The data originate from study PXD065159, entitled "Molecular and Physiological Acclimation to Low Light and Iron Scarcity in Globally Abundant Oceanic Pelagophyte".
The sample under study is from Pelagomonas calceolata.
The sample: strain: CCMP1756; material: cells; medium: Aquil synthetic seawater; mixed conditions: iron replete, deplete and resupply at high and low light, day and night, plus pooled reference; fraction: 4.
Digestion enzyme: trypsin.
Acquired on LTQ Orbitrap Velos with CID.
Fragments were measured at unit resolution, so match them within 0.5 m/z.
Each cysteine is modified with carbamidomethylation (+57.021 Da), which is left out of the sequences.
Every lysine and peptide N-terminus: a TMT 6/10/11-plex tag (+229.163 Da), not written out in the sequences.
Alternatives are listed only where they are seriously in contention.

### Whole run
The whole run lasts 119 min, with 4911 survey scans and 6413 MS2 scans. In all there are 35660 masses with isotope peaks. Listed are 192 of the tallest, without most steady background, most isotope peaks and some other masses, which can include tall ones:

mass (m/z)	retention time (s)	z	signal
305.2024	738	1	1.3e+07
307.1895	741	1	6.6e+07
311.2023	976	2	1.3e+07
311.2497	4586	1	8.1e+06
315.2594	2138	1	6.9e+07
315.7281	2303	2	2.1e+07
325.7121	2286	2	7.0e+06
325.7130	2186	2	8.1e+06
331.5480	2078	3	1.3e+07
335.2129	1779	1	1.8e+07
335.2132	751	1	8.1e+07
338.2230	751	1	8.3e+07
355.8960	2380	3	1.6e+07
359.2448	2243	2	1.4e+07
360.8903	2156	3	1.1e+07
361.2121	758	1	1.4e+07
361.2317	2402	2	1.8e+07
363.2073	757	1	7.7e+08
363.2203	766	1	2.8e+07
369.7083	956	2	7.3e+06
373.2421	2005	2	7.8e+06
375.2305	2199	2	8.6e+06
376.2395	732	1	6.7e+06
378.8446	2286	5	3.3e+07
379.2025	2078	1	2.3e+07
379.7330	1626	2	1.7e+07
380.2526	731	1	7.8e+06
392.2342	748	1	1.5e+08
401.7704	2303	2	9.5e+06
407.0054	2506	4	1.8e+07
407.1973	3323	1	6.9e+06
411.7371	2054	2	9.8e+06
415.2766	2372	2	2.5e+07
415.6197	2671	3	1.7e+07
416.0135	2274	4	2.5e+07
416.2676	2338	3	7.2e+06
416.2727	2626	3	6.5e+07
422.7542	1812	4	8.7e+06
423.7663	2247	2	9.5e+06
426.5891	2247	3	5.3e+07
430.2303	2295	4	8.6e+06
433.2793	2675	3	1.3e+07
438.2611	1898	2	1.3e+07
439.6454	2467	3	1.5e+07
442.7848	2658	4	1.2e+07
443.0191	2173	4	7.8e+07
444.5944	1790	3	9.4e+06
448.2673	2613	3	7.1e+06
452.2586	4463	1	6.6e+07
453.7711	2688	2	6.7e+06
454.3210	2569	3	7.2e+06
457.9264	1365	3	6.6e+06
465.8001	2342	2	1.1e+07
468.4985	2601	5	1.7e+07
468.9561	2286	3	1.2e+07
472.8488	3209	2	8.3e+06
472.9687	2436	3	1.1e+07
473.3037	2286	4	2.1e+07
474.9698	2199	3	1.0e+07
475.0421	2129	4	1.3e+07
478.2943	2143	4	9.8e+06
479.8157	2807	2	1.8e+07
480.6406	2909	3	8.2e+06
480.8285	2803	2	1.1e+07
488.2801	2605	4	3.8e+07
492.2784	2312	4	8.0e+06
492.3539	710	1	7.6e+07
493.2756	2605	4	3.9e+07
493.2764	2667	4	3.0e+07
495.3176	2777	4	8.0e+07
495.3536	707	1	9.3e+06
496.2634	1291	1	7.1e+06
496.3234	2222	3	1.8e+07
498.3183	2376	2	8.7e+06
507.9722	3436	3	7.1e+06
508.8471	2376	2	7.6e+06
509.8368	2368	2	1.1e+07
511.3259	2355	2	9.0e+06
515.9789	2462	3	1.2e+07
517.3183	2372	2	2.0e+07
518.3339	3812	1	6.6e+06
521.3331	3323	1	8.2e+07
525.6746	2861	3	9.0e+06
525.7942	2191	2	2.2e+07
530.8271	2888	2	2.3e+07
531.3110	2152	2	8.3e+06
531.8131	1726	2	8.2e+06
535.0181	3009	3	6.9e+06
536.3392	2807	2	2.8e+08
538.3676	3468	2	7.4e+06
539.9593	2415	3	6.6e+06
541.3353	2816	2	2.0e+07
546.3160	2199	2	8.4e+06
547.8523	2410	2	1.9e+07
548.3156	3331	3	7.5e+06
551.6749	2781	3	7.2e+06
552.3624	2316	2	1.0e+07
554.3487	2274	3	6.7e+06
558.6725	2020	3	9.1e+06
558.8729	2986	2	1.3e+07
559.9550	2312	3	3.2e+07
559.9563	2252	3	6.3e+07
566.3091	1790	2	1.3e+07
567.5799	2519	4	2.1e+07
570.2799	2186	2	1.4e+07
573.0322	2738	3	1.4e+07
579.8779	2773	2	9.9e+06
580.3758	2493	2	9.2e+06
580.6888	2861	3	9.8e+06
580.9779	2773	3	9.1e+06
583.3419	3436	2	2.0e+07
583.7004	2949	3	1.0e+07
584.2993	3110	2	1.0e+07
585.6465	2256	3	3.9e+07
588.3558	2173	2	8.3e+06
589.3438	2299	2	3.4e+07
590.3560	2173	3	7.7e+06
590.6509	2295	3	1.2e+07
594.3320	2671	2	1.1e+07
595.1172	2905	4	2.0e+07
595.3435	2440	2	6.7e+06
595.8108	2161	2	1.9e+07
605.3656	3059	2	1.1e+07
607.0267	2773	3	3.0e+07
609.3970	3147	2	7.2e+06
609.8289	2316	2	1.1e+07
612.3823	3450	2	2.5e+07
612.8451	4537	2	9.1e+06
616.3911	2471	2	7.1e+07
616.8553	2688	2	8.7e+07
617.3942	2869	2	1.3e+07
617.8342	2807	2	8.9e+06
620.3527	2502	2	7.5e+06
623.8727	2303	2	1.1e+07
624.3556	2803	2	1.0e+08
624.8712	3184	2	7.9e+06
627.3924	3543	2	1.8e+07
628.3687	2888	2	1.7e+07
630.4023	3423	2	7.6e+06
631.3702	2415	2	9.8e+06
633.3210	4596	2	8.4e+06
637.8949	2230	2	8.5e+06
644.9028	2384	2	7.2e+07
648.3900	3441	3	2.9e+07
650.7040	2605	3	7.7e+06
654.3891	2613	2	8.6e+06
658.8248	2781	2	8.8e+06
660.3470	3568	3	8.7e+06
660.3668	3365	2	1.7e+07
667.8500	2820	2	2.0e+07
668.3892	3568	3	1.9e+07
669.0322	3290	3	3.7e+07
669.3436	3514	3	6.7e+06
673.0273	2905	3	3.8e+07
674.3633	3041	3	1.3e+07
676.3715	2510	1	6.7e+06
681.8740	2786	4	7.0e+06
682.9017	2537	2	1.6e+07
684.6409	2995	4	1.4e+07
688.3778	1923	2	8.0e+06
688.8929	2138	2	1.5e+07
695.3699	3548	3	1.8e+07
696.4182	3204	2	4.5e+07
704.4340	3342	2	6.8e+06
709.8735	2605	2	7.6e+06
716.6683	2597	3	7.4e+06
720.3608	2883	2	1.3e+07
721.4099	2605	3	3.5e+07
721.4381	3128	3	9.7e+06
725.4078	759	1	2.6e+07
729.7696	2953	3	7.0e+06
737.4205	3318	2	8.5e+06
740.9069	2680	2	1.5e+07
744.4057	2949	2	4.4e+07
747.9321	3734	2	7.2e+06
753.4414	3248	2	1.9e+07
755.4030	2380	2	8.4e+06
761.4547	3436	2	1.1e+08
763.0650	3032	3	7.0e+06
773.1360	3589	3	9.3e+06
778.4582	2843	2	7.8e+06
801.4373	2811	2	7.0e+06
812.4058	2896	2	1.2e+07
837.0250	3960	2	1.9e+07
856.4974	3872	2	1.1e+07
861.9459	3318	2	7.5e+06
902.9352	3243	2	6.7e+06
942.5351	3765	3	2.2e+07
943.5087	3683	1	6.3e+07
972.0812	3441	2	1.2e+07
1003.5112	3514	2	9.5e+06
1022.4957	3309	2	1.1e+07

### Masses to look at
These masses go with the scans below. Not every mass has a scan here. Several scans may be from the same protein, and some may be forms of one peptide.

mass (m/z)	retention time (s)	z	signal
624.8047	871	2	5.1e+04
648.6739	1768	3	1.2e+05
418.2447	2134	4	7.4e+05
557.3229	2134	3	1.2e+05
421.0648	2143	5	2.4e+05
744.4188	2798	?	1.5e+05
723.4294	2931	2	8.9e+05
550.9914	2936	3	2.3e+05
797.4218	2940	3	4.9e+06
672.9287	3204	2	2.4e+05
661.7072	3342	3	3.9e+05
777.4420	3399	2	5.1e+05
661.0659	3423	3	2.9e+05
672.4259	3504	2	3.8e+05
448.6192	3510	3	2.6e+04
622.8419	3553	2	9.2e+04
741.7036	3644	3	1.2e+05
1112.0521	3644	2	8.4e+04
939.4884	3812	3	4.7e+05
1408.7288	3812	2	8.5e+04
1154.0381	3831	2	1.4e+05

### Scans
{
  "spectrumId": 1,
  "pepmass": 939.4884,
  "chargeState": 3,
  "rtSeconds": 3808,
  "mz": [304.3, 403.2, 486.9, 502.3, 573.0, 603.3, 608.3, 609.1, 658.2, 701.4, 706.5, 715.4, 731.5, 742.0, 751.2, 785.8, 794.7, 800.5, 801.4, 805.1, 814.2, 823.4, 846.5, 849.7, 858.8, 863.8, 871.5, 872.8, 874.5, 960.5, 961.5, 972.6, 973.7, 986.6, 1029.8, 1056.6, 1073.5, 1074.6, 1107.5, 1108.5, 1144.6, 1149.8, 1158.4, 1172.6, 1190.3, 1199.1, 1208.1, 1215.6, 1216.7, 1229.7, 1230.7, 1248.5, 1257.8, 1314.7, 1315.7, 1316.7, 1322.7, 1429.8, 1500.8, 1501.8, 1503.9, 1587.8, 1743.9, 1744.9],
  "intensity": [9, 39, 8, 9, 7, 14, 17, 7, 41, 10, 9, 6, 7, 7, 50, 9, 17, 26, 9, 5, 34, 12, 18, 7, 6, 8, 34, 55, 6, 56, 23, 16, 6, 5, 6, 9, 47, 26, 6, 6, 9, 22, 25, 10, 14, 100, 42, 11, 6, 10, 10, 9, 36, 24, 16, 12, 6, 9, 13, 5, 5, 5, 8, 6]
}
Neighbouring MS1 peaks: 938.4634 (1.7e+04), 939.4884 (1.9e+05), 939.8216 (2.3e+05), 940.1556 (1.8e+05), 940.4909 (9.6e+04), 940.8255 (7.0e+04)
Rank 1: VSLGDVATGDAVDASGVLNDQTVVER
Confidence: very strong
Source protein: Pru domain-containing protein (PECAL_5P20250, A0A8J2SXZ7)
Peak identities: 304.3 y2, 403.2 y3, 502.3 y4, 603.3 y5, 731.5 y6, 846.5 y7, 960.5 y8, 1073.5 y9, 1172.6 y10, 1229.7 y11, 1316.7 y12, 701.4 b5, 800.5 b6, 871.5 b7, 972.6 b8, 486.9 b8^2, 1029.8 b9, 1144.6 b10, 1215.6 b11, 608.3 b11^2, 1314.7 b12, 1429.8 b13, 715.4 b13^2, 1500.8 b14, 751.2 b14^2, 1587.8 b15, 794.7 b15^2, 823.4 b16^2, 1743.9 b17, 872.8 b17^2, 1158.4 b22^2, 1056.6 y9-17, 706.5 b13-18^2, 742.0 b14-18^2, 814.2 b16-18^2, 1199.1 b23-18^2, 961.5 y8 iso1, 1074.6 y9 iso1, 1216.7 b11 iso1, 1230.7 y11 iso1, 1315.7 b12 iso1, 1501.8 b14 iso1, 1744.9 b17 iso1

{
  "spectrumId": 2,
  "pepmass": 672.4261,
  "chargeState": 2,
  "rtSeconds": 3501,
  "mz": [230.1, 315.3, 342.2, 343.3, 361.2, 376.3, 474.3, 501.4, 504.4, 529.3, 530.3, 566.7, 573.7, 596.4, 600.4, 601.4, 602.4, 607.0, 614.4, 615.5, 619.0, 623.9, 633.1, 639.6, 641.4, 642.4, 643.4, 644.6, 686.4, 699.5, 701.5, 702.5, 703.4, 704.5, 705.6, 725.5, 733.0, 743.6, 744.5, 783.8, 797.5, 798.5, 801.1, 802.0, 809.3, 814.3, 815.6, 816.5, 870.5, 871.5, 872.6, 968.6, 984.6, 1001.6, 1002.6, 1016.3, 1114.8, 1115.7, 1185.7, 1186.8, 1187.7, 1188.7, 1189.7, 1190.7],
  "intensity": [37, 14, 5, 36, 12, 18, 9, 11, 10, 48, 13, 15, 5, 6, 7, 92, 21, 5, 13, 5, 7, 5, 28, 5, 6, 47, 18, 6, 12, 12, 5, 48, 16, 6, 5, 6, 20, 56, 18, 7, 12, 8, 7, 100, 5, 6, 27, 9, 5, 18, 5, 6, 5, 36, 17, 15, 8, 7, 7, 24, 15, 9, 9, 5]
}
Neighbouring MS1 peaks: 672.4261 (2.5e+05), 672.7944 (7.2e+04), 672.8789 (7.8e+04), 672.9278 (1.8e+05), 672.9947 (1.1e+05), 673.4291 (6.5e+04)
Rank 1: LWITPQK
Confidence: very strong
Source protein: Pru domain-containing protein (PECAL_5P20250, A0A8J2SXZ7)
Peak identities: 376.3 y1, 504.4 y2, 601.4 y3, 702.5 y4, 815.6 y5, 1001.6 y6, 343.3 b1, 529.3 b2, 642.4 b3, 743.6 b4, 968.6 b6, 797.5 y5-18, 984.6 y6-17, 725.5 b4-18, 315.3 a1, 501.4 a2, 614.4 a3, 530.3 b2 iso1, 602.4 y3 iso1, 643.4 b3 iso1, 703.4 y4 iso1, 744.5 b4 iso1, 816.5 y5 iso1, 1002.6 y6 iso1

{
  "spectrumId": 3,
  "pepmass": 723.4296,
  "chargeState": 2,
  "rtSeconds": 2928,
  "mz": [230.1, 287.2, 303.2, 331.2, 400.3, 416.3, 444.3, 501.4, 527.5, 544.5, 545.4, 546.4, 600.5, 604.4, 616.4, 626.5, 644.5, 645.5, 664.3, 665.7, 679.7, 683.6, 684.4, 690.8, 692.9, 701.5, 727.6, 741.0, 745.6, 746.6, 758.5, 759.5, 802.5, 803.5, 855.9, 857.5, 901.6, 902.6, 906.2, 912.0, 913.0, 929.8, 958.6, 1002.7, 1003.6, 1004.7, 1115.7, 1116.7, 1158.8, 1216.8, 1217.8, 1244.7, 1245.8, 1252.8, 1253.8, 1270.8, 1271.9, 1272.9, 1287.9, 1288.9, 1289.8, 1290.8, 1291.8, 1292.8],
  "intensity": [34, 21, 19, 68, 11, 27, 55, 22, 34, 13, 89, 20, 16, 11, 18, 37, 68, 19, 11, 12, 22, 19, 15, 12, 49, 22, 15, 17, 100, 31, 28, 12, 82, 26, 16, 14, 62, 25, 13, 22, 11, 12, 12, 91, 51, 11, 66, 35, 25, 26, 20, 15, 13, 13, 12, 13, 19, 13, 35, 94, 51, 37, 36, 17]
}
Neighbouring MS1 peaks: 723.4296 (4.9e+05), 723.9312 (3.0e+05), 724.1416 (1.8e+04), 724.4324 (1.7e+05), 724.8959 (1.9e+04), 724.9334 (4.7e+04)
Rank 1: TLTVTPSTAGLR
Confidence: very strong
Source protein: Uncharacterized protein (PECAL_4P28050, A0A8J2SYJ8)
Peak identities: 416.3 y4, 604.4 y6, 701.5 y7, 802.5 y8, 901.6 y9, 1002.7 y10, 1115.7 y11, 331.2 b1, 444.3 b2, 545.4 b3, 644.5 b4, 745.6 b5, 929.8 b7, 1158.8 b10, 1271.9 b11, 527.5 b3-18, 626.5 b4-18, 727.6 b5-18, 616.4 a4, 546.4 b3 iso1, 645.5 b4 iso1, 746.6 b5 iso1, 803.5 y8 iso1, 902.6 y9 iso1, 1003.6 y10 iso1, 1116.7 y11 iso1, 1272.9 b11 iso1

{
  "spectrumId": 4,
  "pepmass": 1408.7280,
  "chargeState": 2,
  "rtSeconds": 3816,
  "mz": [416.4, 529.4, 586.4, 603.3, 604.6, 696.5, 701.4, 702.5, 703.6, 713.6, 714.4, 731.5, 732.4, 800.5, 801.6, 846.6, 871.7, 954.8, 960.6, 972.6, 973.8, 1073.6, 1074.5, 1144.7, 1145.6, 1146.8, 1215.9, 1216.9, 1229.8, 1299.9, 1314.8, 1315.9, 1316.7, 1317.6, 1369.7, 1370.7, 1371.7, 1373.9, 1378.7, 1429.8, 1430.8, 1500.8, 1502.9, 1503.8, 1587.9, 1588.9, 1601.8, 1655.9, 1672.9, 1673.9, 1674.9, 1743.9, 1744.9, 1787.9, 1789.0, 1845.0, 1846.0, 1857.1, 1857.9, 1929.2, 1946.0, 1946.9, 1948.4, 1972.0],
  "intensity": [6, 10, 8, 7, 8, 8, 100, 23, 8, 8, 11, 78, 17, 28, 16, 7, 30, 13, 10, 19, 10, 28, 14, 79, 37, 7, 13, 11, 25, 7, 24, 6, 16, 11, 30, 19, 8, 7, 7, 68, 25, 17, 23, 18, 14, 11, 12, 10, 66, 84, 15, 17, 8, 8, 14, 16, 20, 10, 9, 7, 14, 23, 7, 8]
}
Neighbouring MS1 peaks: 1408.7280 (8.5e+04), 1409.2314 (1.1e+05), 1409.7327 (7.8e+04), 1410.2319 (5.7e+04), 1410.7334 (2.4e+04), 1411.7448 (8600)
Same neutral mass as scan 1, in a different charge state and at about the same time. Recurring here: that scan's b17, y5, y6, y7, y8, y9, y11 and y12.
Rank 1: VSLGDVATGDAVDASGVLNDQTVVER
Confidence: very strong
Source protein: Pru domain-containing protein (PECAL_5P20250, A0A8J2SXZ7)
Peak identities: 603.3 y5, 731.5 y6, 846.6 y7, 960.6 y8, 1073.6 y9, 1229.8 y11, 1316.7 y12, 1502.9 y14, 1601.8 y15, 1672.9 y16, 1787.9 y17, 1845.0 y18, 1946.0 y19, 416.4 b2, 529.4 b3, 586.4 b4, 701.4 b5, 800.5 b6, 871.7 b7, 972.6 b8, 1144.7 b10, 1314.8 b12, 1429.8 b13, 1500.8 b14, 1587.9 b15, 1743.9 b17, 1857.1 b18, 713.6 y6-18, 714.4 y6-17, 1369.7 y13-18, 1655.9 y16-17, 702.5 b5 iso1, 732.4 y6 iso1, 973.8 b8 iso1, 1074.5 y9 iso1, 1145.6 b10 iso1, 1315.9 b12 iso1, 1317.6 y12 iso1, 1370.7 y13-18 iso1, 1430.8 b13 iso1, 1503.8 y14 iso1, 1588.9 b15 iso1, 1673.9 y16 iso1, 1744.9 b17 iso1, 1846.0 y18 iso1, 1857.9 b18 iso1

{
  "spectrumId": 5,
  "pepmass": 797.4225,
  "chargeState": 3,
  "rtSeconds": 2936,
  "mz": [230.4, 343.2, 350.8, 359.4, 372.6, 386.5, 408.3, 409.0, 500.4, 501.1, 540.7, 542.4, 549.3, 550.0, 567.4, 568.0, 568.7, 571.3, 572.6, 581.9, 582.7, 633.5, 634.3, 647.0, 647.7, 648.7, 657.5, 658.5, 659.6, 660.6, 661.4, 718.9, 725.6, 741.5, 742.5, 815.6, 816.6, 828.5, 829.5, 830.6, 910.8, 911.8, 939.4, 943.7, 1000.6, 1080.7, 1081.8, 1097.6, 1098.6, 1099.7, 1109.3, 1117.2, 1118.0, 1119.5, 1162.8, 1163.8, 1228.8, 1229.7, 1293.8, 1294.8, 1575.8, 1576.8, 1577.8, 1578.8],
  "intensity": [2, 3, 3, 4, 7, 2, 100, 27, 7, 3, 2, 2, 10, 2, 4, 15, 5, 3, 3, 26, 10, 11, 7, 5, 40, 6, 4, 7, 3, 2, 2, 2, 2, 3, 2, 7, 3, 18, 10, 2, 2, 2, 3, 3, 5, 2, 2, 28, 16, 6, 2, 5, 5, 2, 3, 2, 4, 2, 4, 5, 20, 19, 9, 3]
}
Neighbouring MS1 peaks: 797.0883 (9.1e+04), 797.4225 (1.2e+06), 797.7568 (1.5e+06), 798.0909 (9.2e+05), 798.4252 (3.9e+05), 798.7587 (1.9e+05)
Rank 1: LKDPSYMPGDSGLGQGPGR
Confidence: very strong
Source protein: a variant or close relative of Plastid light harvesting protein (PCAL00307_LOCUS8122, A0A6S8TQ14)
Peak identities: 571.3 y6, 741.5 y8, 828.5 y9, 943.7 y10, 1000.6 y11, 1097.6 y12, 549.3 y12^2, 1228.8 y13, 1575.8 y16, 343.2 b1, 350.8 b2^2, 815.6 b3, 408.3 b3^2, 500.4 b5^2, 1162.8 b6, 581.9 b6^2, 1293.8 b7, 647.7 b7^2, 910.8 b13^2, 939.4 b14^2, 742.5 y8 iso1, 816.6 b3 iso1, 829.5 y9 iso1, 1098.6 y12 iso1, 1163.8 b6 iso1, 1229.7 y13 iso1, 1576.8 y16 iso1

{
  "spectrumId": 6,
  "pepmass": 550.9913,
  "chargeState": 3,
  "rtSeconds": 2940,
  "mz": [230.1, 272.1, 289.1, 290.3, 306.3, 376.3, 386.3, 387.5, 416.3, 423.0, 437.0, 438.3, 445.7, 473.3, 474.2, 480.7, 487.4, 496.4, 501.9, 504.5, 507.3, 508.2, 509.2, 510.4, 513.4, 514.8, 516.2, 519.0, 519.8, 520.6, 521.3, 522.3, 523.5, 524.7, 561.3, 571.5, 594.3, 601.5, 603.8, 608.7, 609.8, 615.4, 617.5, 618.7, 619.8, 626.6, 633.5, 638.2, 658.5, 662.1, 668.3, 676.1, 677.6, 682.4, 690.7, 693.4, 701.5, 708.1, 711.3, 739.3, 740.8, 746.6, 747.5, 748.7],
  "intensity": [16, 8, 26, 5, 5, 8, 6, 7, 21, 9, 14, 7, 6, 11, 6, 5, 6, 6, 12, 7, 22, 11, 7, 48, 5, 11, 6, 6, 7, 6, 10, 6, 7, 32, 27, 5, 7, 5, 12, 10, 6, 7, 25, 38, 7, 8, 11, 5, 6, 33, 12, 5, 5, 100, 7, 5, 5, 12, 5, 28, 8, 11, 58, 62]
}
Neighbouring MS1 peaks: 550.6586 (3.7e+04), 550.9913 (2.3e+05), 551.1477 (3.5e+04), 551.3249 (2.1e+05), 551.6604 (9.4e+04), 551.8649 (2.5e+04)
Rank 1: ADKVFTLENR
Confidence: strong
Source protein: Coiled-coil domain-containing protein 39 (PECAL_2P02710, A0A8J2SE05)
Peak identities: 289.1 y2, 618.7 y8^2, 676.1 y9^2, 416.3 b2, 437.0 b4^2, 510.4 b5^2, 561.3 b6^2, 617.5 b7^2, 682.4 b8^2, 739.3 b9^2

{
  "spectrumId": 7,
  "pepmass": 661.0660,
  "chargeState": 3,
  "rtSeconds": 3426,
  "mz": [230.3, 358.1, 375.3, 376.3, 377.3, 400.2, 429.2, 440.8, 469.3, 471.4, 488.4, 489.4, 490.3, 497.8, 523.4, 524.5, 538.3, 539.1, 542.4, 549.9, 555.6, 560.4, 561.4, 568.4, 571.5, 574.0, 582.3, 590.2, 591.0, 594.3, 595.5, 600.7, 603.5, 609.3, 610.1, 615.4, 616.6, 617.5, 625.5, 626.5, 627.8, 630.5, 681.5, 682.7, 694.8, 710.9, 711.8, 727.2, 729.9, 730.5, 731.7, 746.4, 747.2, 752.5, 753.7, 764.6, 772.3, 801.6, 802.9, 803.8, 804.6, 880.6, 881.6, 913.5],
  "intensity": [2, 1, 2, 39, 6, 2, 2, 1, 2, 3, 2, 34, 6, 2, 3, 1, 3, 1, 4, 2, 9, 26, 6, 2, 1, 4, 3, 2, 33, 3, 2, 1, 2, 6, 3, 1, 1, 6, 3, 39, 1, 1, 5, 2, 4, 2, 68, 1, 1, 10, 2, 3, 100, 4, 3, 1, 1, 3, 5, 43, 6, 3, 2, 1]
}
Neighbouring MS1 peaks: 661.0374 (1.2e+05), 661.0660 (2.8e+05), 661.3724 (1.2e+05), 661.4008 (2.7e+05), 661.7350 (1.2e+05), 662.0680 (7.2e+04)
Rank 1: VAPALAQGGDAAAVALK
Confidence: very strong
Source protein: Uncharacterized protein (PCAL00307_LOCUS12323, A0A7S4E8V5)
Peak identities: 376.3 y1, 489.4 y2, 560.4 y3, 730.5 y5, 801.6 y6, 400.2 b2, 681.5 b5, 752.5 b6, 880.6 b7, 555.6 b10^2, 591.0 b11^2, 626.5 b12^2, 711.8 b14^2, 747.2 b15^2, 803.8 b16^2, 471.4 y2-18, 377.3 y1 iso1, 490.3 y2 iso1, 561.4 y3 iso1, 682.7 b5 iso1, 731.7 y5 iso1, 753.7 b6 iso1, 881.6 b7 iso1

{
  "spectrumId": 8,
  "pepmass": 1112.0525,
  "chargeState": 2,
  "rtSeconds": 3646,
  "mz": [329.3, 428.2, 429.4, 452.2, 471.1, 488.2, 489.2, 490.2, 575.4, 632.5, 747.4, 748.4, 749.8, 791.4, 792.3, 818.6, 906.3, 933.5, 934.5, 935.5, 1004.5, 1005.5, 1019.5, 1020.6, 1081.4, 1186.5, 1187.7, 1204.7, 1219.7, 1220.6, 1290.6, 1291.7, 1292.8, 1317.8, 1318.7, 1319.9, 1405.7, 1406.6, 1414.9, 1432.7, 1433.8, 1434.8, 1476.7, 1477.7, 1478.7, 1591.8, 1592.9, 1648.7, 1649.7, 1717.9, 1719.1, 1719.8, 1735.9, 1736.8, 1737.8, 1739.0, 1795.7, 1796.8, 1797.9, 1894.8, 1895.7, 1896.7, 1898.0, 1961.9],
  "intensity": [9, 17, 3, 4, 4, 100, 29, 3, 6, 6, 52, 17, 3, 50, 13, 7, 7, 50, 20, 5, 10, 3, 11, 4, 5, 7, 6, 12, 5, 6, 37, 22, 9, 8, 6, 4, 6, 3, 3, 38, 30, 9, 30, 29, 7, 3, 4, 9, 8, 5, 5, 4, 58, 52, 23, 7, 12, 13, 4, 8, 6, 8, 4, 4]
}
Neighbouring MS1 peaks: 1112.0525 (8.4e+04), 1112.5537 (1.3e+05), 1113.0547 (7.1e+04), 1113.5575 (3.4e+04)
Rank 1: VVFGDADATVLDTSDPESR
Confidence: very strong
Source protein: D-lactate dehydrogenase (cytochrome) (PCAL00307_LOCUS300, A0A7S3ZJ61)
Peak identities: 488.2 y4, 791.4 y7, 906.3 y8, 1019.5 y9, 1219.7 y11, 1290.6 y12, 1405.7 y13, 1476.7 y14, 1591.8 y15, 1648.7 y16, 1795.7 y17, 1894.8 y18, 329.3 b1, 428.2 b2, 575.4 b3, 632.5 b4, 747.4 b5, 818.6 b6, 933.5 b7, 1004.5 b8, 1204.7 b10, 1317.8 b11, 1432.7 b12, 1735.9 b15, 1961.9 b17, 1186.5 b10-18, 1414.9 b12-18, 1717.9 b15-18, 1592.9 a14, 429.4 b2 iso1, 489.2 y4 iso1, 748.4 b5 iso1, 792.3 y7 iso1, 934.5 b7 iso1, 1005.5 b8 iso1, 1020.6 y9 iso1, 1187.7 b10-18 iso1, 1291.7 y12 iso1, 1318.7 b11 iso1, 1406.6 y13 iso1, 1433.8 b12 iso1, 1477.7 y14 iso1, 1649.7 y16 iso1, 1719.1 b15-18 iso1, 1736.8 b15 iso1, 1796.8 y17 iso1, 1895.7 y18 iso1

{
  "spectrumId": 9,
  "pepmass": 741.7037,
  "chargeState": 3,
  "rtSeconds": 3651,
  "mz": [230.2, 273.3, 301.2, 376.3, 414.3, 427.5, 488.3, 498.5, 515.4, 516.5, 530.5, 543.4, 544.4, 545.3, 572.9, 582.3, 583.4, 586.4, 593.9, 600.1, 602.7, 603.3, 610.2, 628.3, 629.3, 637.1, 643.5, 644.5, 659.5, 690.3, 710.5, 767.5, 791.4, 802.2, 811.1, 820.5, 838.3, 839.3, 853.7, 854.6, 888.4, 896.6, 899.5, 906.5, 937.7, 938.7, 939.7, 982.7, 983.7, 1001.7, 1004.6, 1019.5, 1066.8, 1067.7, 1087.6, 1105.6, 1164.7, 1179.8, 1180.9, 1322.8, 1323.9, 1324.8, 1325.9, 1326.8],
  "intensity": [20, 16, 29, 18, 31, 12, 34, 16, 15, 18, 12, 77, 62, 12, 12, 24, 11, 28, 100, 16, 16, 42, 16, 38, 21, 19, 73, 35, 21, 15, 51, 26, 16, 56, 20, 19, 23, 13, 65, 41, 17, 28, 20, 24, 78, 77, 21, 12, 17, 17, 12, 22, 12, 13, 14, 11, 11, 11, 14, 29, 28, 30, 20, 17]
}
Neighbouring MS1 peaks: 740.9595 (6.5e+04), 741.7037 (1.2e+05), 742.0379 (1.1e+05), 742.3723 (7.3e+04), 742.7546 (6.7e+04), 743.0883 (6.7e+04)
Same neutral mass as scan 8, at another charge and at about the same time. Recurring here: that scan's b8, y4, y7, y8 and y9.
Rank 1: VVFGDADATVLDTSDPESR
Confidence: strong
Source protein: D-lactate dehydrogenase (cytochrome) (PCAL00307_LOCUS300, A0A7S3ZJ61)
Peak identities: 488.3 y4, 603.3 y5, 690.3 y6, 791.4 y7, 906.5 y8, 1019.5 y9, 610.2 y11^2, 1004.6 b8, 1105.6 b9, 659.5 b11^2, 767.5 b13^2, 811.1 b14^2, 888.4 y8-18, 593.9 b10-18^2, 802.2 b14-18^2, 301.2 a1

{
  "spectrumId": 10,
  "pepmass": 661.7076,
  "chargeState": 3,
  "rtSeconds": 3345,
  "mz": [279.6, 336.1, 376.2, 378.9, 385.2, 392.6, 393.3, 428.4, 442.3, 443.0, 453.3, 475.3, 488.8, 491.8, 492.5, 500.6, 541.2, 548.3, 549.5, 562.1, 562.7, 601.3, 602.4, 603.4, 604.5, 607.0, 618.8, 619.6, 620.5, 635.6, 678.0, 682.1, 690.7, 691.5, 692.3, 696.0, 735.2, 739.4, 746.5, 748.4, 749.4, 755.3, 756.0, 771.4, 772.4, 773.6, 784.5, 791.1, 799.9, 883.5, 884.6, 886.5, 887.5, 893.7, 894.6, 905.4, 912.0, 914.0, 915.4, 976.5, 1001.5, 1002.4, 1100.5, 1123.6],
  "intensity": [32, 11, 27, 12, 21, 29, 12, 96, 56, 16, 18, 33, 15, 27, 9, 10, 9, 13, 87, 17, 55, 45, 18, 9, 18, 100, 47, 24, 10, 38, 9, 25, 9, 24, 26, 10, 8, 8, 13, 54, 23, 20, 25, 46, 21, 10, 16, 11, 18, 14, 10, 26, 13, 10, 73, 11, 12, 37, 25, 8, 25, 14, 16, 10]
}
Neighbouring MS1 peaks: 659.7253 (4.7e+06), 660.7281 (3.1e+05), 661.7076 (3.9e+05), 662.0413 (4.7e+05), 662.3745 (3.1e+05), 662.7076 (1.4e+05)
Rank 1: RGDLLVVDDGISEPLR
Confidence: very strong
Source protein: serine C-palmitoyltransferase (PECAL_2P16090, A0A8J2SDQ8)
Peak identities: 385.2 y3, 601.3 y5, 771.4 y7, 886.5 y8, 1001.5 y9, 1100.5 y10, 279.6 b3^2, 784.5 b5, 883.5 b6, 442.3 b6^2, 549.5 b8^2, 607.0 b9^2, 635.6 b10^2, 692.3 b11^2, 905.4 b15^2, 602.4 y5 iso1, 772.4 y7 iso1, 884.6 b6 iso1, 887.5 y8 iso1, 1002.4 y9 iso1

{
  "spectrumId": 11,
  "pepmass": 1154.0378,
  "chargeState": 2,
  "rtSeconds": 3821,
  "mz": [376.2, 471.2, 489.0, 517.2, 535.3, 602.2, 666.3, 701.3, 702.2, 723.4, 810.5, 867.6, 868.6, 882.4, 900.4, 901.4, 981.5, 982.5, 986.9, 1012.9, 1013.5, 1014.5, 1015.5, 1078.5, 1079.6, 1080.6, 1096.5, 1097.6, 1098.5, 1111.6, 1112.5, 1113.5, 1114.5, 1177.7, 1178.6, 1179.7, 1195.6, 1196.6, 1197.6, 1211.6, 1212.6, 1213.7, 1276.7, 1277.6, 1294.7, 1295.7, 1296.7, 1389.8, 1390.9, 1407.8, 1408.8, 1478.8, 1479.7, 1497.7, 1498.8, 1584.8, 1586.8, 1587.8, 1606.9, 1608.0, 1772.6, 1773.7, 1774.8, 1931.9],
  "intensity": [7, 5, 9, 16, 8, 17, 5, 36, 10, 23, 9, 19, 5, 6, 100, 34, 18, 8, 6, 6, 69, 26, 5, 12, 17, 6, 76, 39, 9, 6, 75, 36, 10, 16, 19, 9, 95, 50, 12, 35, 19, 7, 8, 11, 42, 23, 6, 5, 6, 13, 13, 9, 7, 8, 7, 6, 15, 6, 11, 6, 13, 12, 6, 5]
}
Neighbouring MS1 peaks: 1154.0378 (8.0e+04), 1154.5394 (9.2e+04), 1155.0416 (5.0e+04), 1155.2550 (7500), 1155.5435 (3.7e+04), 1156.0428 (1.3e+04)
Rank 1: not identified

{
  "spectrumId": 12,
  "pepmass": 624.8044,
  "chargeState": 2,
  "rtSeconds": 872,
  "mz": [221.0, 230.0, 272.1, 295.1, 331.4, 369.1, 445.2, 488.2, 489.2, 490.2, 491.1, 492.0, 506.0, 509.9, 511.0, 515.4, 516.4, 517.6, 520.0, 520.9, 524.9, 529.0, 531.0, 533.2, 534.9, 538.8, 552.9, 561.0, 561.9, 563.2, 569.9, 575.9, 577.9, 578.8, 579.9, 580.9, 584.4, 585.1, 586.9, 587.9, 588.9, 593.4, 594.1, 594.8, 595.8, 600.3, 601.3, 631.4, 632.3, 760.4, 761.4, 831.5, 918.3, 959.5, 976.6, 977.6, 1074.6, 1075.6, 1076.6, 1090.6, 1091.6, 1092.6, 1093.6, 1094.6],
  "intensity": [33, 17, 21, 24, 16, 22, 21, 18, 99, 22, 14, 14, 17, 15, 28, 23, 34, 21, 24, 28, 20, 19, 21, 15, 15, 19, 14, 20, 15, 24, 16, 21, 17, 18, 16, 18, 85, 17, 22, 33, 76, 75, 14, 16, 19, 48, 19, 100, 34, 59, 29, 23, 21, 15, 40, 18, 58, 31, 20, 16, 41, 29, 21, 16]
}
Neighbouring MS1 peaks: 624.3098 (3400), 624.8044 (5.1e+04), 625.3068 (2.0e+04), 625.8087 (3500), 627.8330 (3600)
Rank 1: TNADEAQDR
Confidence: very strong
Source protein: GRIP domain-containing protein (PCAL00307_LOCUS10688, A0A7S3ZVF3)
Peak identities: 489.2 y4, 918.3 y8, 331.4 b1, 445.2 b2, 516.4 b3, 631.4 b4, 760.4 b5, 831.5 b6, 959.5 b7, 1074.6 b8, 490.2 y4 iso1, 632.3 b4 iso1, 761.4 b5 iso1, 1075.6 b8 iso1

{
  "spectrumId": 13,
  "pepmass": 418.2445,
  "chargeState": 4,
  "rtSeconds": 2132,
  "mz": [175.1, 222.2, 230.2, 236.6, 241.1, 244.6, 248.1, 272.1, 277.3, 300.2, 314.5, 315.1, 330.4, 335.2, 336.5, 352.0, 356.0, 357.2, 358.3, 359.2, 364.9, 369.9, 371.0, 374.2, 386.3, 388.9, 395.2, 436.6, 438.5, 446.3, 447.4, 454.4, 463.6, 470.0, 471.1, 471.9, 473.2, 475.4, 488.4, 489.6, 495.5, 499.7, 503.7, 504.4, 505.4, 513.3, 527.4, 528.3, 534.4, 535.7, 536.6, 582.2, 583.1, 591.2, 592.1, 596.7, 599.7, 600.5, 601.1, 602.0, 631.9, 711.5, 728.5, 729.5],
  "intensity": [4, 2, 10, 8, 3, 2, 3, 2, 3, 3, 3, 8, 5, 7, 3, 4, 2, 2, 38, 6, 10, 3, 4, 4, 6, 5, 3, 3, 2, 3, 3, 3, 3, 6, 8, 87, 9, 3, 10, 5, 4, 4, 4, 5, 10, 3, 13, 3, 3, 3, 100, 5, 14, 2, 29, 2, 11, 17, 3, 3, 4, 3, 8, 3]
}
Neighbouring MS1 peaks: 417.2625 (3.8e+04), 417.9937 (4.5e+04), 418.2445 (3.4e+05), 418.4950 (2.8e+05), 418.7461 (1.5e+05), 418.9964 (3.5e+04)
Rank 1: QLQEIKHCR
Confidence: very strong
Source protein: Plastid light harvesting protein (PCAL00307_LOCUS8122, A0A6S8TQ14)
Peak identities: 335.2 y2, 471.9 y5^2, 315.1 y5^3, 536.6 y6^2, 358.3 b1, 728.5 b4, 364.9 b4^2, 527.4 y6-18^2, 359.2 b1 iso1, 729.5 b4 iso1

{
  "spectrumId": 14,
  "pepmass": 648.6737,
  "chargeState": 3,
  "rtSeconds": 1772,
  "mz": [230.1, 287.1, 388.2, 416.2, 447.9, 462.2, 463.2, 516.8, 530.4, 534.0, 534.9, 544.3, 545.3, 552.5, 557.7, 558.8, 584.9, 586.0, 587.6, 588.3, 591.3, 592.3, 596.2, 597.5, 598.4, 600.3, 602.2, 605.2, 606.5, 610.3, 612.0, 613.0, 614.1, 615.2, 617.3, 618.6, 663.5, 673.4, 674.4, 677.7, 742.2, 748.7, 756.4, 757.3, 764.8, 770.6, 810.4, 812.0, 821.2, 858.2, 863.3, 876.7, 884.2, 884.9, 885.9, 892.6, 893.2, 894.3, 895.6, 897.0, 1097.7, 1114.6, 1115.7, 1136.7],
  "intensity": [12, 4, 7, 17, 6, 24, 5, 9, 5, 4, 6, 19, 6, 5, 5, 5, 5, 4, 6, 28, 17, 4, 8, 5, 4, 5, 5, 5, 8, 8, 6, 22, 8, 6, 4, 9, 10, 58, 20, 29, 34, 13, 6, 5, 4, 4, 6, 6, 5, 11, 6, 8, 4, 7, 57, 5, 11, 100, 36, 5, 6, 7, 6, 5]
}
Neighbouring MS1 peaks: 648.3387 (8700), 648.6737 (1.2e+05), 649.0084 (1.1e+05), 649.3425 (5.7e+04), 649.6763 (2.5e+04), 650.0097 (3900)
Rank 1: GEQEPPKEEGTER
Confidence: very strong
Source protein: C3H1-type domain-containing protein (PECAL_4P20350, A0A8J2SQ88)
Peak identities: 462.2 y4, 591.3 y5, 588.3 y8^2, 416.2 b2, 544.3 b3, 673.4 b4, 613.0 b7^2, 677.7 b8^2, 742.2 b9^2, 885.9 b12^2, 463.2 y4 iso1, 545.3 b3 iso1, 592.3 y5 iso1, 674.4 b4 iso1

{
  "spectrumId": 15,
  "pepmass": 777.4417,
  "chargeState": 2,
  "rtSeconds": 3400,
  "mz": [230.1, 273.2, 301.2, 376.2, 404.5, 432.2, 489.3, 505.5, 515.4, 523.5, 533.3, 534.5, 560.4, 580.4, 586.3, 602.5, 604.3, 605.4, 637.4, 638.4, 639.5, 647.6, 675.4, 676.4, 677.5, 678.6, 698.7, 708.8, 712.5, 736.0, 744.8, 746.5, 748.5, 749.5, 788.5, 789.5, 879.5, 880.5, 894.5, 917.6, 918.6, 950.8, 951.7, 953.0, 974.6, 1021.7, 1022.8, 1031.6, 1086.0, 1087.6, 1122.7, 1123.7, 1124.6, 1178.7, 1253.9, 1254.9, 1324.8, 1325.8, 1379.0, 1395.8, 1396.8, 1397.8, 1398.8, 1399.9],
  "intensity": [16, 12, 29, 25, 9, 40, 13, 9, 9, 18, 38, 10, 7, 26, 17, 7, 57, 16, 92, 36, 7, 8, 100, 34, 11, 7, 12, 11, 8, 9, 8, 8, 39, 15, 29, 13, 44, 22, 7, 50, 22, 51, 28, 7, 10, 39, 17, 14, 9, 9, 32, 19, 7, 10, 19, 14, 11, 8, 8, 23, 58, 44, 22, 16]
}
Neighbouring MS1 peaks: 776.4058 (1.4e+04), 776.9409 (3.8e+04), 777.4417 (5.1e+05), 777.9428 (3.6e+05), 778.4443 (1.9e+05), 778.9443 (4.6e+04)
Rank 1: AMTAAIEGGFK
Confidence: very strong
Source protein: 2-dehydro-3-deoxy-phosphogluconate aldolase (PCAL00307_LOCUS2632, A0A7S4E366)
Peak identities: 376.2 y1, 523.5 y2, 580.4 y3, 637.4 y4, 879.5 y6, 950.8 y7, 1021.7 y8, 1122.7 y9, 1253.9 y10, 301.2 b1, 432.2 b2, 533.3 b3, 604.3 b4, 675.4 b5, 788.5 b6, 917.6 b7, 974.6 b8, 1031.6 b9, 1178.7 b10, 515.4 b3-18, 586.3 b4-18, 273.2 a1, 647.6 a5, 505.5 a3 or y2-18, 534.5 b3 iso1, 605.4 b4 iso1, 638.4 y4 iso1, 676.4 b5 iso1, 789.5 b6 iso1, 880.5 y6 iso1, 918.6 b7 iso1, 951.7 y7 iso1, 1022.8 y8 iso1, 1123.7 y9 iso1, 1254.9 y10 iso1

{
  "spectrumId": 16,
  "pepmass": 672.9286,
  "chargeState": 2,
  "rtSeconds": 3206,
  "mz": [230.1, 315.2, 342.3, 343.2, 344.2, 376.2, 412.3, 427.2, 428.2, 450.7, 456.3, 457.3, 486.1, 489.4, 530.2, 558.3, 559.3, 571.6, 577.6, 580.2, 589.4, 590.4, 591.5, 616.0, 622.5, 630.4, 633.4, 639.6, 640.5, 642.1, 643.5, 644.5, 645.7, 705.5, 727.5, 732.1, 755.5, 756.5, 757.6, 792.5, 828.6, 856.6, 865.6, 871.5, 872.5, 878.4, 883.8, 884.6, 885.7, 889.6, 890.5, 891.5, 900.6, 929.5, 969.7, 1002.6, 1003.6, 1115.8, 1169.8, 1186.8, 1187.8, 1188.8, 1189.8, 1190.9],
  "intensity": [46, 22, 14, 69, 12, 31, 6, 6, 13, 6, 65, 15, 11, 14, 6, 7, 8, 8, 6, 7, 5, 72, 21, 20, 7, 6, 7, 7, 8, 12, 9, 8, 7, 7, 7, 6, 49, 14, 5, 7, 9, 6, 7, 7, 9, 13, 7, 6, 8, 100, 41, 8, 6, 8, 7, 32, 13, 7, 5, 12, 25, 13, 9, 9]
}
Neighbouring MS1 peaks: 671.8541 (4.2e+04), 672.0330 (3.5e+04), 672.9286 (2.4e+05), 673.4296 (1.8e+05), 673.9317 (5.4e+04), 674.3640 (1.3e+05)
Rank 1: ILPSDTIK
Confidence: very strong
Source protein: Uncharacterized protein (PECAL_2P10880, A0A8J2WGY3)
Peak identities: 376.2 y1, 489.4 y2, 590.4 y3, 705.5 y4, 792.5 y5, 889.6 y6, 1002.6 y7, 343.2 b1, 456.3 b2, 640.5 b4, 755.5 b5, 856.6 b6, 969.7 b7, 871.5 y6-18, 872.5 y6-17, 622.5 b4-18, 315.2 a1, 428.2 a2, 727.5 a5, 457.3 b2 iso1, 591.5 y3 iso1, 756.5 b5 iso1, 890.5 y6 iso1, 1003.6 y7 iso1

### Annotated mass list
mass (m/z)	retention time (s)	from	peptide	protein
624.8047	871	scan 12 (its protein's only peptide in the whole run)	TNADEAQDR	GRIP domain-containing protein (A0A7S3ZVF3) (rests on one peptide)
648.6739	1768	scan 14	GEQEPPKEEGTER	C3H1-type domain-containing protein (A0A8J2SQ88)
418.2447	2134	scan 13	QLQEIKHCR	Plastid light harvesting protein (A0A6S8TQ14)
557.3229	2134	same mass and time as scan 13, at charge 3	QLQEIKHCR	Plastid light harvesting protein (A0A6S8TQ14)
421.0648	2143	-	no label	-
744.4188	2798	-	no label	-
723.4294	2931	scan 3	TLTVTPSTAGLR	Uncharacterized protein (A0A8J2SYJ8)
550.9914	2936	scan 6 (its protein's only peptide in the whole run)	ADKVFTLENR	Coiled-coil domain-containing protein 39 (A0A8J2SE05) (rests on one peptide)
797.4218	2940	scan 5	LKDPSYMPGDSGLGQGPGR	a variant or close relative of Plastid light harvesting protein (A0A6S8TQ14)
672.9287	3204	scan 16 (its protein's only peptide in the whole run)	ILPSDTIK	Uncharacterized protein (A0A8J2WGY3) (rests on one peptide)
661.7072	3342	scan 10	RGDLLVVDDGISEPLR	serine C-palmitoyltransferase (A0A8J2SDQ8)
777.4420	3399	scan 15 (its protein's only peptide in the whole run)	AMTAAIEGGFK	2-dehydro-3-deoxy-phosphogluconate aldolase (A0A7S4E366) (rests on one peptide)
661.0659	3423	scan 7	VAPALAQGGDAAAVALK	Uncharacterized protein (A0A7S4E8V5)
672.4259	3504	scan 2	LWITPQK	Pru domain-containing protein (A0A8J2SXZ7)
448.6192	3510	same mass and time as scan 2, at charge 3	LWITPQK	Pru domain-containing protein (A0A8J2SXZ7)
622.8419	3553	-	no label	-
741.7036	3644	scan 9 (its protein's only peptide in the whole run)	VVFGDADATVLDTSDPESR	D-lactate dehydrogenase (cytochrome) (A0A7S3ZJ61) (rests on one peptide)
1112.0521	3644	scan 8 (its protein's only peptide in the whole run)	VVFGDADATVLDTSDPESR	D-lactate dehydrogenase (cytochrome) (A0A7S3ZJ61) (rests on one peptide)
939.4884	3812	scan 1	VSLGDVATGDAVDASGVLNDQTVVER	Pru domain-containing protein (A0A8J2SXZ7)
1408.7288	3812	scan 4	VSLGDVATGDAVDASGVLNDQTVVER	Pru domain-containing protein (A0A8J2SXZ7)
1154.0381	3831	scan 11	no label	-

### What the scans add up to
- Scans 1, 2 and 4: 2 peptides of Pru domain-containing protein (PECAL_5P20250, A0A8J2SXZ7). These scans cover residues 34-40 and 203-228 of its 312 residues.
- Scans 5 and 13: 2 peptides of Plastid light harvesting protein (PCAL00307_LOCUS8122, A0A6S8TQ14) or of its close relatives.